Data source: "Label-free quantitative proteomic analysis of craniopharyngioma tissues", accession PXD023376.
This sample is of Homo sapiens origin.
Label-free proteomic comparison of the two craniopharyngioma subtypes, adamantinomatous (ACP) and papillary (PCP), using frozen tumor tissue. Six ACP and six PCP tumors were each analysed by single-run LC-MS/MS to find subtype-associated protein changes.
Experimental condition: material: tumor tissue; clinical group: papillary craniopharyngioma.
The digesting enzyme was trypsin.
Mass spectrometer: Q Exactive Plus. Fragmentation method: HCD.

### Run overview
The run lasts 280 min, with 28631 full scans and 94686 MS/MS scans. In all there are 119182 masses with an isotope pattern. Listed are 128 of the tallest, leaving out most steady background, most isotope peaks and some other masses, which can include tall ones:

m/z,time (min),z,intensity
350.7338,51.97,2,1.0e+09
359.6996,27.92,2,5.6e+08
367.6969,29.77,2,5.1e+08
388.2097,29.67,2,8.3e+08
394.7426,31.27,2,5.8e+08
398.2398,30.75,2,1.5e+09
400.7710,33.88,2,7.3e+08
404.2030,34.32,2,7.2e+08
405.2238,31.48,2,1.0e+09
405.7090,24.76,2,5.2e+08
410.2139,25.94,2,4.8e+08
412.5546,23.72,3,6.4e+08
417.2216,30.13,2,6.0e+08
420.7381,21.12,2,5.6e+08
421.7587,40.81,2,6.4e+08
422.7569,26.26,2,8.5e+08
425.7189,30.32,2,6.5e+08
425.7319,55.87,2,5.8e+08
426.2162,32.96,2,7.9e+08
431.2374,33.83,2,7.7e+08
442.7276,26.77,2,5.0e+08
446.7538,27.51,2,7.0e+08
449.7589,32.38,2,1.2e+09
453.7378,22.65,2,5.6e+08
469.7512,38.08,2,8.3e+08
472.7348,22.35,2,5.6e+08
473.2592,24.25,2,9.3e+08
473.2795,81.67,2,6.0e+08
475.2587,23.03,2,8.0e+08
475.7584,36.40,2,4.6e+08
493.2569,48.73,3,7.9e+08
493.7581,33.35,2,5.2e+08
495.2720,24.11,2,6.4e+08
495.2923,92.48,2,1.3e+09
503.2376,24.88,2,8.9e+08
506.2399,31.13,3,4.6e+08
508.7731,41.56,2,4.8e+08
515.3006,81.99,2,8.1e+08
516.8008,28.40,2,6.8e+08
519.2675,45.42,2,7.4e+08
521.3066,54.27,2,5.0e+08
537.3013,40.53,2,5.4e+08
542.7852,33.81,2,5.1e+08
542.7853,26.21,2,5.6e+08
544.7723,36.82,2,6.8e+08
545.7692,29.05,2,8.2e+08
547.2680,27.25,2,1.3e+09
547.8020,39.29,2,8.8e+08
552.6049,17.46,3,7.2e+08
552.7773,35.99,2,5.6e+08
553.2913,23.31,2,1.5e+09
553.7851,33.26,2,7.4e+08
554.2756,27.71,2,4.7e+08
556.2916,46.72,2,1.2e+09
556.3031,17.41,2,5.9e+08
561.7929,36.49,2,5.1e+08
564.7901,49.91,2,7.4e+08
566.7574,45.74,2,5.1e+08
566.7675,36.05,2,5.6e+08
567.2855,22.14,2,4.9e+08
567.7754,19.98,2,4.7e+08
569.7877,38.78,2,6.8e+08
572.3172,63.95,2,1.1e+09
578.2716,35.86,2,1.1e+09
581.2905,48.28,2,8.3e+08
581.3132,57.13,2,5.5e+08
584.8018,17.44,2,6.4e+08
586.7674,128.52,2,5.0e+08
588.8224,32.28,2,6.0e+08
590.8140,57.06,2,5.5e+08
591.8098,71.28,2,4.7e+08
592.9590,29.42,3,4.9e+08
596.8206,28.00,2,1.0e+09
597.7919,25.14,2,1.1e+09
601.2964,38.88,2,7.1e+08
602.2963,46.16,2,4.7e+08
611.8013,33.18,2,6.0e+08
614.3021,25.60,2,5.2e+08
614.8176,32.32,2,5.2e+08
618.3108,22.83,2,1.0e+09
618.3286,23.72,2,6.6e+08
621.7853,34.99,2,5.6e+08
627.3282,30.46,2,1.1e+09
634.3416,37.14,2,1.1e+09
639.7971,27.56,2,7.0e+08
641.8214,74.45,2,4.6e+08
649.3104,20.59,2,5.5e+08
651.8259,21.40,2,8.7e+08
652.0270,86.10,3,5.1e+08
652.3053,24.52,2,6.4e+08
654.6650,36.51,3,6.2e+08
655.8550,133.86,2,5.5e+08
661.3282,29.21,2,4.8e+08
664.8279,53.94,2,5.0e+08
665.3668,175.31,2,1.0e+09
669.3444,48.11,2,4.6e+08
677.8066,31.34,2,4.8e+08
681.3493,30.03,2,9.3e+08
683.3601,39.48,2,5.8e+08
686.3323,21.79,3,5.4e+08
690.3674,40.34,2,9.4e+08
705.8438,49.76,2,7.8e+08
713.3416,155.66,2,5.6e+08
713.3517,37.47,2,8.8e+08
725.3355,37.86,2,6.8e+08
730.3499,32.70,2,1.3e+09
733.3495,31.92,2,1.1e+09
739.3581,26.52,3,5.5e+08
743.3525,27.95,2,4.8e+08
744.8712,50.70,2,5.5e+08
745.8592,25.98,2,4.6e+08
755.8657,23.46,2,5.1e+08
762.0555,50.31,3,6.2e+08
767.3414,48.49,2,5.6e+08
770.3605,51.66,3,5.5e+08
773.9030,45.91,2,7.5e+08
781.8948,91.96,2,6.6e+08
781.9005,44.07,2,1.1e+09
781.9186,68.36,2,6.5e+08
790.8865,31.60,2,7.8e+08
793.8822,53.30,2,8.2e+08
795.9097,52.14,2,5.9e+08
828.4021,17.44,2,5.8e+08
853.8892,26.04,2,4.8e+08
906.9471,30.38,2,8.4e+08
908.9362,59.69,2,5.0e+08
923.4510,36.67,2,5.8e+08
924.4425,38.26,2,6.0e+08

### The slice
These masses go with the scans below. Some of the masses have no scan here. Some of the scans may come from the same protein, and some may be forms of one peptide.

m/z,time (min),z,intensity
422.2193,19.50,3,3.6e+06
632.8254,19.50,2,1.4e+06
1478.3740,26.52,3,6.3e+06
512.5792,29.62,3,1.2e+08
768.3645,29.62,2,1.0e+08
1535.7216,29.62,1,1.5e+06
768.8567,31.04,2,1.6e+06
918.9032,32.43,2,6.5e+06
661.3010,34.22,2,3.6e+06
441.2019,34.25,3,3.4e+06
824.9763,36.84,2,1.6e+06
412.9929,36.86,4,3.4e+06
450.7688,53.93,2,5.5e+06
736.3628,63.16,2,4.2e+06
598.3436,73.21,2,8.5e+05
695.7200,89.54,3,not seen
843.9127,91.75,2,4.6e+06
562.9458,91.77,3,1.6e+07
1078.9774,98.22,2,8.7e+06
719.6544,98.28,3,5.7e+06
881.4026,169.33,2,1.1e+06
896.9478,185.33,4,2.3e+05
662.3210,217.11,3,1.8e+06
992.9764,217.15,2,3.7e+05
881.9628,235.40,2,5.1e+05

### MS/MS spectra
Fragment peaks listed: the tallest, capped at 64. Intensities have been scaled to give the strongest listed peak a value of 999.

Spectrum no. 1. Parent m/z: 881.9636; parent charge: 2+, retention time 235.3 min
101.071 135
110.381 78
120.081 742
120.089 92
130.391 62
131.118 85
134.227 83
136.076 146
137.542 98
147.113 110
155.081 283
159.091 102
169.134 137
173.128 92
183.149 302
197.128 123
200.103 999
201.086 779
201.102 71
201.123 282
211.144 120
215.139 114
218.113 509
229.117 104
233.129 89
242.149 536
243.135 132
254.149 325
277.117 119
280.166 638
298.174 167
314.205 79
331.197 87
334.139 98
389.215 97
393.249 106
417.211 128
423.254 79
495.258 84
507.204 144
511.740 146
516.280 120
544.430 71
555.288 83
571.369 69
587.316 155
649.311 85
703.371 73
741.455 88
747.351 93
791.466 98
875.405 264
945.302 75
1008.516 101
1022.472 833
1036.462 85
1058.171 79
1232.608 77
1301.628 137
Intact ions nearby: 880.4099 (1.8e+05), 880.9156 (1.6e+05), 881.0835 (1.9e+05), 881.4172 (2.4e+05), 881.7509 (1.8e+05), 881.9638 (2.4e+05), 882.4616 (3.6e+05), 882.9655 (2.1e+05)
Top candidate: GPVYVAC[Carbamidomethyl]QFPISLLQA
Estimated confidence: confident, 99%
Protein: Sodium/potassium-transporting ATPase subunit beta-3 (ATP1B3, P54709)
Matched peaks: 101.071 Imm-Q, 120.081 Imm-F, 136.076 Imm-Y, 155.081 b2, 169.134 int. PV-CO, 173.128 int. IS-CO, 183.149 int. PI-CO, 197.128 int. PV, 200.103 y2-H2O, 201.086 y2-NH3, 201.123 int. IS, 211.144 int. PI, 218.113 y2, 242.149 int. LQ, 254.149 b3, 280.166 int. PIS-H2O, 298.174 int. PIS, 314.205 int. ISL, 331.197 y3, 389.215 a4, 417.211 b4, 507.204 int. AC[Carbamidomethyl]QF, 516.280 b5, 587.316 b6, 741.455 y7, 747.351 b7, 875.405 b8, 1022.472 b9, 1232.608 b11, 1301.628 b12-H2O

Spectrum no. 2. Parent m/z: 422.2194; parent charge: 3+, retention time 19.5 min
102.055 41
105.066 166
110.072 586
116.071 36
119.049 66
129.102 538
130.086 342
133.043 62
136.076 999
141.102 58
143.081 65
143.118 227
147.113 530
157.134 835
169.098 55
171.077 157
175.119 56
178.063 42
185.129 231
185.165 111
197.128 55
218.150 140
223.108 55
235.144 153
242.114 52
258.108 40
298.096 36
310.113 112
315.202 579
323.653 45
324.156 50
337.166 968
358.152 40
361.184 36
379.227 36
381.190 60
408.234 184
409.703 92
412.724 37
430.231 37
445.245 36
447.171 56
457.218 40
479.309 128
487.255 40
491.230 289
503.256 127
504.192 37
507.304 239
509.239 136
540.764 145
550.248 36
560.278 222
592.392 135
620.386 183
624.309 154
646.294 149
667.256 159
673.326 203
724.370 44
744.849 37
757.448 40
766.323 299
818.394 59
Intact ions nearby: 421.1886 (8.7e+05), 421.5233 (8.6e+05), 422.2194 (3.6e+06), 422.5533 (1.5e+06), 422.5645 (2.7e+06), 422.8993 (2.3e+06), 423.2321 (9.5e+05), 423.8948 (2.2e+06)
Top candidate: ALVYGHHGDPAK
Estimated confidence: confident, 99%
Protein: Enoyl-[acyl-carrier-protein] reductase, mitochondrial (MECR, Q9BV79)
Matched peaks: 110.072 Imm-H, 129.102 y1-H2O, 130.086 y1-NH3, 136.076 Imm-Y, 141.102 int. PA-CO, 147.113 y1, 157.134 a2, 169.098 int. PA, 185.129 b2, 218.150 y2, 310.113 int. HGD, 315.202 y3, 358.152 int. YGH, 381.190 y7^2, 409.703 y8^2, 430.231 y4, 447.171 int. HHGD, 457.218 int. VYGH, 487.255 y5, 491.230 y9^2, 540.764 y10^2, 624.309 y6, 818.394 y8

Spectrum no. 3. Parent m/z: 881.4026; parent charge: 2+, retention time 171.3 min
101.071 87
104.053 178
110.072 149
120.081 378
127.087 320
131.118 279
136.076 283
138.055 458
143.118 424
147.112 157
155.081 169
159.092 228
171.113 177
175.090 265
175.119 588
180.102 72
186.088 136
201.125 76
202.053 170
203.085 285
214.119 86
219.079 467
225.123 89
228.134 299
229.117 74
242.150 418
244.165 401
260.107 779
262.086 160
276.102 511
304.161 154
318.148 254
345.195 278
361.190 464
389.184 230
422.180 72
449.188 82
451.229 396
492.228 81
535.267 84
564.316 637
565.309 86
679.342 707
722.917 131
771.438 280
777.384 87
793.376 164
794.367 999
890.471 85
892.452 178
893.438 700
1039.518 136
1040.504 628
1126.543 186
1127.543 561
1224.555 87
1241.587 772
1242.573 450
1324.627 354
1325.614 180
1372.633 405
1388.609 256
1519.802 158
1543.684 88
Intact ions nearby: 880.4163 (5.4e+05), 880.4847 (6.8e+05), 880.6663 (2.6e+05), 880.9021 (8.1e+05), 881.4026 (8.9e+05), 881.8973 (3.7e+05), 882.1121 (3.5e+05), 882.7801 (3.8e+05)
Top candidate: FDIEM[Oxidation]SMRGDIFER
Estimated confidence: tentative, 50%
Other candidates: FDIEMSM[Oxidation]RGDIFER (tentative, 40%)
Protein: Neurolysin, mitochondrial (NLN, Q9BYT8)
Matched peaks (best match): 104.053 Imm-M, 120.081 Imm-F, 175.119 y1, 304.161 y2, 451.229 y3, 564.316 y4, 679.342 y5

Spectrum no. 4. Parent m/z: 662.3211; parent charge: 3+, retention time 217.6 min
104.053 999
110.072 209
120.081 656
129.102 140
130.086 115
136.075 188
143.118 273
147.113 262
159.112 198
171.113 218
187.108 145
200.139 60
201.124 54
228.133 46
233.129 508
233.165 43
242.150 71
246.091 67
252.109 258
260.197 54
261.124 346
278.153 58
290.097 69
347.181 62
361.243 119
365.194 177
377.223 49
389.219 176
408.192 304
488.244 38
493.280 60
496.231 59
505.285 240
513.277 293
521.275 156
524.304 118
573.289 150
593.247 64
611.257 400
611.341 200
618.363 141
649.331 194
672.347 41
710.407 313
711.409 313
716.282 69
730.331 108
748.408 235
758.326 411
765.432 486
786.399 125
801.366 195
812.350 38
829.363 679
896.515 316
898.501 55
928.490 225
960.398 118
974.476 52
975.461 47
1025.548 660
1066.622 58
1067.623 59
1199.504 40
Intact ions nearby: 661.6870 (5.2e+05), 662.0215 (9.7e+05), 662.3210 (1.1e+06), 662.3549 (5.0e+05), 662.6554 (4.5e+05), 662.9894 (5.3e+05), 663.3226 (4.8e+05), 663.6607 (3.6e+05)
Top candidate: HNIMDFAMPYFIQVMK
Estimated confidence: confident, 99%
Protein: Clathrin heavy chain 1 (CLTC, Q00610)
Matched peaks: 104.053 Imm-M, 110.072 Imm-H, 120.081 Imm-F, 129.102 y1-H2O, 130.086 y1-NH3, 136.075 Imm-Y, 147.113 y1, 200.139 int. NI-CO, 228.133 int. NI, 242.150 int. IQ, 252.109 b2, 261.124 y2-NH3, 278.153 y2, 347.181 b3-H2O, 365.194 b3, 377.223 y3, 389.219 int. FIQ, 408.192 int. PYF, 488.244 y4-NH3, 496.231 b4, 505.285 y4, 513.277 y8^2, 521.275 int. PYFI, 593.247 b5-H2O, 611.257 b5, 618.363 y5, 649.331 int. PYFIQ, 730.331 a6, 748.408 y6-NH3, 758.326 b6, 765.432 y6, 801.366 a7, 812.350 b7-NH3, 829.363 b7, 928.490 y7, 960.398 b8, 1025.548 y8
Apparently also in the isolation window: VASSDLVNMGISVVSYTLK (3+, m/z 661.69): 171.113 b2, 260.197 y2, 361.243 y3, 524.304 y4, 573.289 b6, 611.341 y5, 710.407 y6, 786.399 b8

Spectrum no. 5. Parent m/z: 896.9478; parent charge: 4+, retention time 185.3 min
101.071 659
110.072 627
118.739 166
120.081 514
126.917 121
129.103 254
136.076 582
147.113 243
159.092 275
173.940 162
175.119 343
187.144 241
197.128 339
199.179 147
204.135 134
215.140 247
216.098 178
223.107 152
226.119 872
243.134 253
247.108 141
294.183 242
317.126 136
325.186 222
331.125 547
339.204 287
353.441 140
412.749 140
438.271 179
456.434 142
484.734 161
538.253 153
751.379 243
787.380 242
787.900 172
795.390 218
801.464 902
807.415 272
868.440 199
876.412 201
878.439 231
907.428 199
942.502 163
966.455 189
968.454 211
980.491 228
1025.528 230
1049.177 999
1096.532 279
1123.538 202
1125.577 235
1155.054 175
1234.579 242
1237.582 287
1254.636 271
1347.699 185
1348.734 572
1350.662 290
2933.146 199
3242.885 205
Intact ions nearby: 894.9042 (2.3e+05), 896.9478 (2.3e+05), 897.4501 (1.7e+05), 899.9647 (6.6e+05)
Top candidate: no peptide assigned

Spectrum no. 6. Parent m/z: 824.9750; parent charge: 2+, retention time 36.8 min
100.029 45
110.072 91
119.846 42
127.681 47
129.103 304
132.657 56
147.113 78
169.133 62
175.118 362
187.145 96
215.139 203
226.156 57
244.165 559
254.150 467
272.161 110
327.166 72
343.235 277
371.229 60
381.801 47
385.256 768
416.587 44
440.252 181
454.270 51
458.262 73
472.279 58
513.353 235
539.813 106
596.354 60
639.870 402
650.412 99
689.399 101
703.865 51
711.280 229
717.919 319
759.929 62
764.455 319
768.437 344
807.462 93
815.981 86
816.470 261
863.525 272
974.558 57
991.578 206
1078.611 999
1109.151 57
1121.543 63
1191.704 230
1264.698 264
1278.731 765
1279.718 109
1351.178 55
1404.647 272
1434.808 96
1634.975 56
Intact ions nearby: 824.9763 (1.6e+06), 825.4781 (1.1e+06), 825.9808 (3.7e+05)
Top candidate: LTGVSISQVNHKPLR
Estimated confidence: confident, 99%
Protein: Flotillin-1 (FLOT1, O75955)
Matched peaks: 110.072 Imm-H, 175.118 y1, 187.145 a2, 215.139 b2, 226.156 int. KP, 244.165 a3, 254.150 b3-H2O, 272.161 b3, 343.235 a4, 371.229 b4, 385.256 y3, 440.252 b5-H2O, 458.262 b5, 513.353 y4, 539.813 y9^2, 596.354 y10^2, 639.870 y11^2, 650.412 y5, 689.399 y12^2, 717.919 y13^2, 759.929 y14-NH3^2, 764.455 y6, 768.437 y14^2, 815.981 p-H2O^2, 816.470 p-NH3^2, 863.525 y7, 974.558 y8-NH3, 991.578 y8, 1078.611 y9, 1191.704 y10, 1264.698 b12, 1278.731 y11, 1434.808 y13

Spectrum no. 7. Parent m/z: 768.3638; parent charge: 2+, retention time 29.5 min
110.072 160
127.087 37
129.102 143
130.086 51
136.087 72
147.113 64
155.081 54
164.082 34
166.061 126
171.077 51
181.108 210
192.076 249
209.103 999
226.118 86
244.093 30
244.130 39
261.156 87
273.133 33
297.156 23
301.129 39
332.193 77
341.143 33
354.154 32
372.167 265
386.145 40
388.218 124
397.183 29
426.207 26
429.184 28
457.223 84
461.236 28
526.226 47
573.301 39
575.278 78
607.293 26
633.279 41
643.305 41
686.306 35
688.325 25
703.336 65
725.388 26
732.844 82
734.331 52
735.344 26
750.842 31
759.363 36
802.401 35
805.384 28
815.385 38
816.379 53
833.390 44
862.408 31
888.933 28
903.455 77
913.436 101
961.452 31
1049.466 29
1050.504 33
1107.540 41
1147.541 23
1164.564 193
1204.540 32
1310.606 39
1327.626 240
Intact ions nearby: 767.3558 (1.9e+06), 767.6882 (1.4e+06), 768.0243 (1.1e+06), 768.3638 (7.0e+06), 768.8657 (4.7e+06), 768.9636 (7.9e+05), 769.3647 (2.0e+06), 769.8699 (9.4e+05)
Top candidate: AHYGGFTVQNEANK
Estimated confidence: confident, 99%
Protein: Fibrinogen beta chain (FGB, P02675)
Matched peaks: 110.072 Imm-H, 129.102 y1-H2O, 130.086 y1-NH3, 147.113 y1, 181.108 a2, 209.103 b2, 244.093 int. NE, 244.130 y2-NH3, 261.156 y2, 273.133 int. HY-CO, 301.129 int. HY, 332.193 y3, 354.154 b3-H2O, 372.167 b3, 429.184 b4, 461.236 y4, 575.278 y5, 633.279 b6, 686.306 y6-NH3, 703.336 y6, 732.844 y13^2, 734.331 b7, 759.363 p-H2O^2, 802.401 y7, 815.385 b8-H2O, 833.390 b8, 903.455 y8, 961.452 b9, 1107.540 y10, 1147.541 y11-NH3, 1164.564 y11, 1204.540 b11, 1310.606 y12-NH3, 1327.626 y12

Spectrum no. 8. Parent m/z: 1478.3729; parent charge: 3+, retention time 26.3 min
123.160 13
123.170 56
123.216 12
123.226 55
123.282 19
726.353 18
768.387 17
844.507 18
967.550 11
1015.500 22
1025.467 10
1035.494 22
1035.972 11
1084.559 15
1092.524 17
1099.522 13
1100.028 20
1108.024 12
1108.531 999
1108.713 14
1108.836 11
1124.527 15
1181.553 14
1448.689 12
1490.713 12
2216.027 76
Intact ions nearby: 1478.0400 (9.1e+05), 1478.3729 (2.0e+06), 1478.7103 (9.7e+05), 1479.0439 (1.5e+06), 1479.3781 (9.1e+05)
Top candidate: VPEGAYLEFFIDN[Deamidated]IPYSMEYDILIRYEPQLPDHWEK selected as M+2
Estimated confidence: doubtful, 10%
Other candidates: C[Carbamidomethyl]LYRDVTLENLALMSSLGC[Carbamidomethyl]WC[Carbamidomethyl]GVEDEAAPSKQSIYIQR (doubtful, 5%); VPEGAYLEFFIDNIPYSMEYDILIRYEPQLPDHWEK selected as M+3 (doubtful, 5%)
Protein: Laminin subunit beta-1 (LAMB1, P07942), if the peptide is right
Matched peaks (best match): 1035.494 y8-NH3

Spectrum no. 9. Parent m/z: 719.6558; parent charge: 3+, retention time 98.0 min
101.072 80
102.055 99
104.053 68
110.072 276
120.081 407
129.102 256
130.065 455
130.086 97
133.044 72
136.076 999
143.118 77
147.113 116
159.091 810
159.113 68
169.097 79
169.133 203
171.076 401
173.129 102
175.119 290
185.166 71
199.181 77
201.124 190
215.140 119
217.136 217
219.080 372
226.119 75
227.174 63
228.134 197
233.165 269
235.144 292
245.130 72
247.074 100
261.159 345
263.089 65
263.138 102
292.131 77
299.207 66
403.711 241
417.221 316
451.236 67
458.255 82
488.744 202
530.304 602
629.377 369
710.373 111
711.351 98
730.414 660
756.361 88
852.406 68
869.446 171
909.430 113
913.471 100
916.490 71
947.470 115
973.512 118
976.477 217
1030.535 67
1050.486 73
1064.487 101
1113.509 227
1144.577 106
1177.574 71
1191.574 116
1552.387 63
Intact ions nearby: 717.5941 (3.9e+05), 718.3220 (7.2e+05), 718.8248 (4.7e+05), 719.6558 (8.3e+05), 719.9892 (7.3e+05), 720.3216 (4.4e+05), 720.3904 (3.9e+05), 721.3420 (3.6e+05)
Top candidate: VYC[Carbamidomethyl]DMNTENGGWTVIQNR
Estimated confidence: confident, 99%
Protein: Fibrinogen beta chain (FGB, P02675)
Matched peaks: 101.072 Imm-Q, 102.055 Imm-E, 104.053 Imm-M, 133.044 Imm-C(cam), 136.076 Imm-Y, 159.091 Imm-W, 175.119 y1, 235.144 a2, 245.130 b2-H2O, 263.138 b2, 417.221 y3, 530.304 y4, 629.377 y5, 730.414 y6, 916.490 y7, 973.512 y8, 1030.535 y9, 1144.577 y10

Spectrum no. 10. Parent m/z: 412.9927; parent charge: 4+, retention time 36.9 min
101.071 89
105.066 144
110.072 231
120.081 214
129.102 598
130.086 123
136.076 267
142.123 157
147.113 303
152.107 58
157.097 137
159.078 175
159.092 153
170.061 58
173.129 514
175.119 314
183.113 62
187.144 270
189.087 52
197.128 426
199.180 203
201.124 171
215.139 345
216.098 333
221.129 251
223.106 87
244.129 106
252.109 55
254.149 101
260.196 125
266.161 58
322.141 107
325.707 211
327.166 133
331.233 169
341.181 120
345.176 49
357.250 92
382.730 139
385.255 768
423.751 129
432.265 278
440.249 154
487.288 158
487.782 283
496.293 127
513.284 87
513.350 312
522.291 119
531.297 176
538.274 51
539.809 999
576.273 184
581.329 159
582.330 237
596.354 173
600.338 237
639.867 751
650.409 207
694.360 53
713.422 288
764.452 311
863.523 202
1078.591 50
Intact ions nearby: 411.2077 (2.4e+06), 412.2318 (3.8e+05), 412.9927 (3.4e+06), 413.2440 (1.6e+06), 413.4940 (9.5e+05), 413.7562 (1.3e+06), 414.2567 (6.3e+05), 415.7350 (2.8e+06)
The same neutral mass as scan 6, in a different charge state and at about the same time. Shared peaks include that scan's y3, y4, y5, y6, y7, y9^2, y10^2 and y11^2.
Top candidate: LTGVSISQVNHKPLR
Estimated confidence: confident, 99%
Protein: Flotillin-1 (FLOT1, O75955)
Matched peaks: 101.071 Imm-Q, 110.072 Imm-H, 129.102 int. GV-CO, 157.097 int. GV, 159.078 int. TG, 173.129 int. SI-CO, 175.119 y1, 183.113 int. SI-H2O, 187.144 a2, 197.128 b2-H2O, 201.124 int. SI, 215.139 b2, 216.098 int. SQ, 244.129 int. GVS, 252.109 int. NH, 254.149 b3-H2O, 266.161 int. HK, 325.707 y5^2, 345.176 int. TGVS, 382.730 y6^2, 385.255 y3, 423.751 y7-NH3^2, 432.265 y7^2, 440.249 b5-H2O, 487.782 y8-NH3^2, 496.293 y8^2, 513.350 y4, 531.297 y9-NH3^2, 539.809 y9^2, 596.354 y10^2, 639.867 y11^2, 650.409 y5, 764.452 y6, 863.523 y7

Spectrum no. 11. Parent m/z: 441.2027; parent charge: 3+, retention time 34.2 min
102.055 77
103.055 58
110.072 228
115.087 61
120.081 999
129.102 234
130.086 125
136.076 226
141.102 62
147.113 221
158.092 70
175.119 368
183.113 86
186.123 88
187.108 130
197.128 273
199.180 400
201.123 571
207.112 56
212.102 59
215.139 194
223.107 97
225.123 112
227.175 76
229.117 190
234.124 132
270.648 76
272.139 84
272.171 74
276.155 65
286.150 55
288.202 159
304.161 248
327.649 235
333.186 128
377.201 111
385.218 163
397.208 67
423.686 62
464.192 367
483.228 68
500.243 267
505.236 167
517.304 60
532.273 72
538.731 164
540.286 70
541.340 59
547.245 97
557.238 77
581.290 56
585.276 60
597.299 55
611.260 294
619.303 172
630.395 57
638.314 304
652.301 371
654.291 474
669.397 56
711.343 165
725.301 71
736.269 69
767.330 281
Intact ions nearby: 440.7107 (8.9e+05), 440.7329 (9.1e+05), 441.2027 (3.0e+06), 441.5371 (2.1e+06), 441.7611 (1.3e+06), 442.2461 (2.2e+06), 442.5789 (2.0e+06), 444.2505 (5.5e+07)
Top candidate: DIRDPNFC[Carbamidomethyl]ER
Estimated confidence: confident, 99%
Protein: Laminin subunit beta-1 (LAMB1, P07942)
Matched peaks: 102.055 Imm-E, 120.081 Imm-F, 158.092 y1-NH3, 175.119 y1, 201.123 a2, 229.117 b2, 286.150 y2-H2O, 304.161 y2, 385.218 b3, 464.192 y3, 483.228 int. RDPN, 500.243 b4, 538.731 y8-NH3^2, 547.245 y8^2, 597.299 b5, 611.260 y4, 711.343 b6, 725.301 y5

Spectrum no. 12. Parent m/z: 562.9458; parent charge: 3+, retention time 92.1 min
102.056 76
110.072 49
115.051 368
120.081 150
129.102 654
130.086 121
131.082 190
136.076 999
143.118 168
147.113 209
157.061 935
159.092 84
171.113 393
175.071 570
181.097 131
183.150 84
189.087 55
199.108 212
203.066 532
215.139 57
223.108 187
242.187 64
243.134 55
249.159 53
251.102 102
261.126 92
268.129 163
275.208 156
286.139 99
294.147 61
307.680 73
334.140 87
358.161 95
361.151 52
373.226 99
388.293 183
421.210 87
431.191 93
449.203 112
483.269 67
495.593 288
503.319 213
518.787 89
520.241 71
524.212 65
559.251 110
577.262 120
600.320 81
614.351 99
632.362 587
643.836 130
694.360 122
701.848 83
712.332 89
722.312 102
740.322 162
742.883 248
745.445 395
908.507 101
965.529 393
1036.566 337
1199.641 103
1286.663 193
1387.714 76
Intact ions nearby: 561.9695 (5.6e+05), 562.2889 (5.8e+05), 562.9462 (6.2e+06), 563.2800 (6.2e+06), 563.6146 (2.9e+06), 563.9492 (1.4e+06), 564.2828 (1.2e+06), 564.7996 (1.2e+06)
Top candidate: SDPTSYAGYIEDLKK
Estimated confidence: confident, 99%
Protein: Sodium/potassium-transporting ATPase subunit beta-3 (ATP1B3, P54709)
Matched peaks: 102.056 Imm-E, 129.102 y1-H2O, 130.086 y1-NH3, 136.076 Imm-Y, 147.113 y1, 171.113 int. PT-CO, 175.071 a2, 181.097 int. PT-H2O, 189.087 int. TS, 199.108 int. PT, 203.066 b2, 215.139 int. IE-CO, 223.108 int. SY-CO, 242.187 int. LK, 243.134 int. IE, 251.102 int. SY, 268.129 int. PTS-H2O, 275.208 y2, 286.139 int. PTS, 307.680 y5-H2O^2, 358.161 int. IED, 373.226 y6^2, 388.293 y3, 449.203 int. PTSY, 483.269 y8^2, 495.593 y13^3, 503.319 y4, 518.787 y9^2, 520.241 int. PTSYA, 577.262 int. PTSYAG, 600.320 y10^2, 614.351 y5-H2O, 632.362 y5, 643.836 y11^2, 694.360 y12^2, 742.883 y13^2, 745.445 y6, 908.507 y7, 965.529 y8, 1036.566 y9, 1199.641 y10, 1286.663 y11, 1387.714 y12

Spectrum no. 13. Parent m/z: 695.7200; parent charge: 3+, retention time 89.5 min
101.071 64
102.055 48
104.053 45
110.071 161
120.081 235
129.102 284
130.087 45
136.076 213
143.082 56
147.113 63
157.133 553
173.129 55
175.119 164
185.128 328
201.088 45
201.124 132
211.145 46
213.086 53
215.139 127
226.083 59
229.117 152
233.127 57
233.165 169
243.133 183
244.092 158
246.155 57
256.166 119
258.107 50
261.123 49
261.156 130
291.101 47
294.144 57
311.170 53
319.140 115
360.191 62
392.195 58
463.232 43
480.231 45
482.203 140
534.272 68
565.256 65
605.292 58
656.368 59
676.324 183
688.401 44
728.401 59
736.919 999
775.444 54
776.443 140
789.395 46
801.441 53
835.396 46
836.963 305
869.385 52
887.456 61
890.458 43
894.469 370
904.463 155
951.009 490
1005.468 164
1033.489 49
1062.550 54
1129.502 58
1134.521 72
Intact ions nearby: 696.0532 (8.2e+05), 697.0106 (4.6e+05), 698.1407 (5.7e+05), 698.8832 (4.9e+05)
Top candidate: AILDAEPGPRPALQPSPSIR
Estimated confidence: fairly confident, 90%
Protein: TBC1 domain family member 10A (TBC1D10A, Q9BXI6)
Matched peaks: 101.071 Imm-Q, 102.055 Imm-E, 157.133 a2, 173.129 int. SI-CO, 175.119 y1, 185.128 b2, 201.088 int. AE, 201.124 int. SI, 229.117 int. LD, 656.368 y6, 688.401 y13^2, 728.401 y14-NH3^2, 736.919 y14^2, 801.441 y15^2, 836.963 y16^2, 890.458 b18-H2O^2, 894.469 y17^2, 951.009 y18^2

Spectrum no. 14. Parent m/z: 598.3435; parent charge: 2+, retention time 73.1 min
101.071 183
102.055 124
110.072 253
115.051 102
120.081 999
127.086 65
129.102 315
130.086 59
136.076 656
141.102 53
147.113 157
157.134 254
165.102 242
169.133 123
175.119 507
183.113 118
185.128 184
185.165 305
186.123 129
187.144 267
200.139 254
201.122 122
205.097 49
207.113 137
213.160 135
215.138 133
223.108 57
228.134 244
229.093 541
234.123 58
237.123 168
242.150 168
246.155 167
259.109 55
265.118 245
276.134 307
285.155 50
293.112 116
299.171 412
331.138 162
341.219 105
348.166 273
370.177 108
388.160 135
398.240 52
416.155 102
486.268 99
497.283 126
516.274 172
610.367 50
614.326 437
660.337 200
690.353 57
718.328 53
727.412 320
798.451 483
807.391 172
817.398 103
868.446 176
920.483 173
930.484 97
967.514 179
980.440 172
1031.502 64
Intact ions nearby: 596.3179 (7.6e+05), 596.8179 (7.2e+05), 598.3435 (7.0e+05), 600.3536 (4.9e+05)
Top candidate: AINVALGAPVDR
Estimated confidence: confident, 99%
Protein: Uncharacterized aarF domain-containing protein kinase 5 (ADCK5, Q3MIX3)
Matched peaks: 157.134 a2, 175.119 y1, 185.128 b2, 242.150 int. ALG, 285.155 int. NVA, 299.171 b3, 341.219 int. VALG, 398.240 b4, 486.268 y4, 497.283 y10-H2O^2, 614.326 y6, 727.412 y7, 798.451 y8

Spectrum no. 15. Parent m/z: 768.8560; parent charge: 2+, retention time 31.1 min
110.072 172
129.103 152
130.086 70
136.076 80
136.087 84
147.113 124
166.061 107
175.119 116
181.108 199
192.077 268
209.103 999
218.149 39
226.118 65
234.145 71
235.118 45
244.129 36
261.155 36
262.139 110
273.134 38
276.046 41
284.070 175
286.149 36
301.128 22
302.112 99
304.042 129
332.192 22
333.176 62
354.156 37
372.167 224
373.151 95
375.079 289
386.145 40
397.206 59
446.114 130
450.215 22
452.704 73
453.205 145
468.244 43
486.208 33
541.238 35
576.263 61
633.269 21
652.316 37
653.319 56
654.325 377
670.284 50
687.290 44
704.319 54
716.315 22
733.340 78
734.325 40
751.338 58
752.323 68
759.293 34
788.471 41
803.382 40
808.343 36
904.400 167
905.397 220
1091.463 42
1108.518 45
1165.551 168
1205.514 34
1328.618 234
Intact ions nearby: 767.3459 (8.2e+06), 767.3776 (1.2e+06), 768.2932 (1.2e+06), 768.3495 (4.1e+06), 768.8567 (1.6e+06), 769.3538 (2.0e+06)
Compared with scan 7, the neutral mass is about 0.98 Da heavier. Shared peaks include scan 7's b2, b3, b6, b7 and y1. Shifted by that mass: scan 7's y2 to 262.139, y3 to 333.176, y5 to 576.263, y6 to 704.319, y7 to 803.382.
Top candidate: AHYGGFTVQNEAN[Deamidated]K
Estimated confidence: leaning, 75%
Other candidates: AHYGGFTVQN[Deamidated]EANK (doubtful, 25%)
Protein: Fibrinogen beta chain (FGB, P02675)
Matched peaks (best match): 110.072 Imm-H, 129.103 y1-H2O, 130.086 y1-NH3, 136.076 Imm-Y, 147.113 y1, 181.108 a2, 209.103 b2, 244.129 y2-H2O, 262.139 y2, 273.134 int. HY-CO, 301.128 int. HY, 333.176 y3, 354.156 b3-H2O, 372.167 b3, 486.208 b5, 576.263 y5, 633.269 b6, 687.290 y6-NH3, 704.319 y6, 716.315 b7-H2O, 733.340 y13^2, 734.325 b7, 803.382 y7, 1108.518 y10, 1165.551 y11, 1328.618 y12

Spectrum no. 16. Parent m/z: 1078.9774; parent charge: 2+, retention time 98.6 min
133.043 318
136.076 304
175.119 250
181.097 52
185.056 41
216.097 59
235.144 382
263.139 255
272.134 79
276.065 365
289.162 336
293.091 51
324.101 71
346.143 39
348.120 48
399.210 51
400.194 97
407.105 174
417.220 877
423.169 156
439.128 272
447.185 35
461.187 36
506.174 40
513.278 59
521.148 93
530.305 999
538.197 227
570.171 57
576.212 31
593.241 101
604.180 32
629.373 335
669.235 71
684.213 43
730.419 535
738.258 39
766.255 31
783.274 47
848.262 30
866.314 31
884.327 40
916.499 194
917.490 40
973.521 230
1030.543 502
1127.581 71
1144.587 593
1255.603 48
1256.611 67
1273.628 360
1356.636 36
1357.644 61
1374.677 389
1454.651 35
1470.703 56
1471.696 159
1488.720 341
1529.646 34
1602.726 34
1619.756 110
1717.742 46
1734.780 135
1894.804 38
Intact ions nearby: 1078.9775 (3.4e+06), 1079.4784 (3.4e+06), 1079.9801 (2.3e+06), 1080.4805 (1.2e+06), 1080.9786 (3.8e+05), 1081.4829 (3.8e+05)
The same neutral mass as scan 9, in a different charge state. The peaks in common include scan 9's y3, y4, y5, y6, y7, y8, y9 and y10.
Top candidate: VYC[Carbamidomethyl]DMNTENGGWTVIQNR
Estimated confidence: confident, 99%
Protein: Fibrinogen beta chain (FGB, P02675)
Matched peaks: 133.043 Imm-C(cam), 136.076 Imm-Y, 175.119 y1, 216.097 int. NT, 235.144 a2, 263.139 b2, 272.134 y2-NH3, 276.065 int. C[Carbamidomethyl]D, 289.162 y2, 324.101 int. YC[Carbamidomethyl], 399.210 y3-H2O, 400.194 y3-NH3, 407.105 int. C[Carbamidomethyl]DM, 417.220 y3, 423.169 b3, 439.128 int. YC[Carbamidomethyl]D, 513.278 y4-NH3, 521.148 int. C[Carbamidomethyl]DMN, 530.305 y4, 538.197 b4, 570.171 int. YC[Carbamidomethyl]DM, 629.373 y5, 669.235 b5, 730.419 y6, 766.255 b6-NH3, 783.274 b6, 866.314 b7-H2O, 884.327 b7, 916.499 y7, 973.521 y8, 1030.543 y9, 1144.587 y10, 1256.611 y11-NH3, 1273.628 y11, 1357.644 y12-NH3, 1374.677 y12, 1470.703 y13-H2O, 1471.696 y13-NH3, 1488.720 y13, 1602.726 y14-NH3, 1619.756 y14, 1734.780 y15, 1894.804 y16

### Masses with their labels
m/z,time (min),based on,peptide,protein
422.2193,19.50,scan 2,ALVYGHHGDPAK,MECR
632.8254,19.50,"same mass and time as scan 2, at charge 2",ALVYGHHGDPAK,MECR
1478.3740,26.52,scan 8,VPEGAYLEFFIDN[Deamidated]IPYSMEYDILIRYEPQLPDHWEK selected as M+2 (only a guess),"LAMB1, if the peptide is right"
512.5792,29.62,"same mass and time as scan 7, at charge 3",AHYGGFTVQNEANK,FGB
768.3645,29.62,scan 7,AHYGGFTVQNEANK,FGB
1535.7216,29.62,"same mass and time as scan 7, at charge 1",AHYGGFTVQNEANK,FGB
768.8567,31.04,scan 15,AHYGGFTVQNEAN[Deamidated]K (site uncertain),FGB
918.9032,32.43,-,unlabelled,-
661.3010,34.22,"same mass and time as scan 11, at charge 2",DIRDPNFC[Carbamidomethyl]ER,LAMB1
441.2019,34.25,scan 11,DIRDPNFC[Carbamidomethyl]ER,LAMB1
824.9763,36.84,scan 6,LTGVSISQVNHKPLR,FLOT1
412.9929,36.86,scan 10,LTGVSISQVNHKPLR,FLOT1
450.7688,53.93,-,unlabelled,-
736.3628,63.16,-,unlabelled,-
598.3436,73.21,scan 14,AINVALGAPVDR,ADCK5
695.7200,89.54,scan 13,AILDAEPGPRPALQPSPSIR,TBC1D10A
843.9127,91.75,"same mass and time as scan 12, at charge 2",SDPTSYAGYIEDLKK,ATP1B3
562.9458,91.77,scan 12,SDPTSYAGYIEDLKK,ATP1B3
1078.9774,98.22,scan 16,VYC[Carbamidomethyl]DMNTENGGWTVIQNR,FGB
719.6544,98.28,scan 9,VYC[Carbamidomethyl]DMNTENGGWTVIQNR,FGB
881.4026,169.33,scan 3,FDIEM[Oxidation]SMRGDIFER (site uncertain),NLN
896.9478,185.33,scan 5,unlabelled,-
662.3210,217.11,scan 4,HNIMDFAMPYFIQVMK,CLTC
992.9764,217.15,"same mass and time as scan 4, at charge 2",HNIMDFAMPYFIQVMK,CLTC
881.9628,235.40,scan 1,GPVYVAC[Carbamidomethyl]QFPISLLQA,ATP1B3

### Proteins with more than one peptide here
- Scans 1 and 12: 2 peptides of Sodium/potassium-transporting ATPase subunit beta-3 (ATP1B3, P54709). These scans cover residues 98-112 and 138-153 of its 279 residues.
- Scans 7, 9, 15 and 16: 2 peptides of Fibrinogen beta chain (FGB, P02675). These scans cover residues 268-285 and 354-367 of its 491 residues.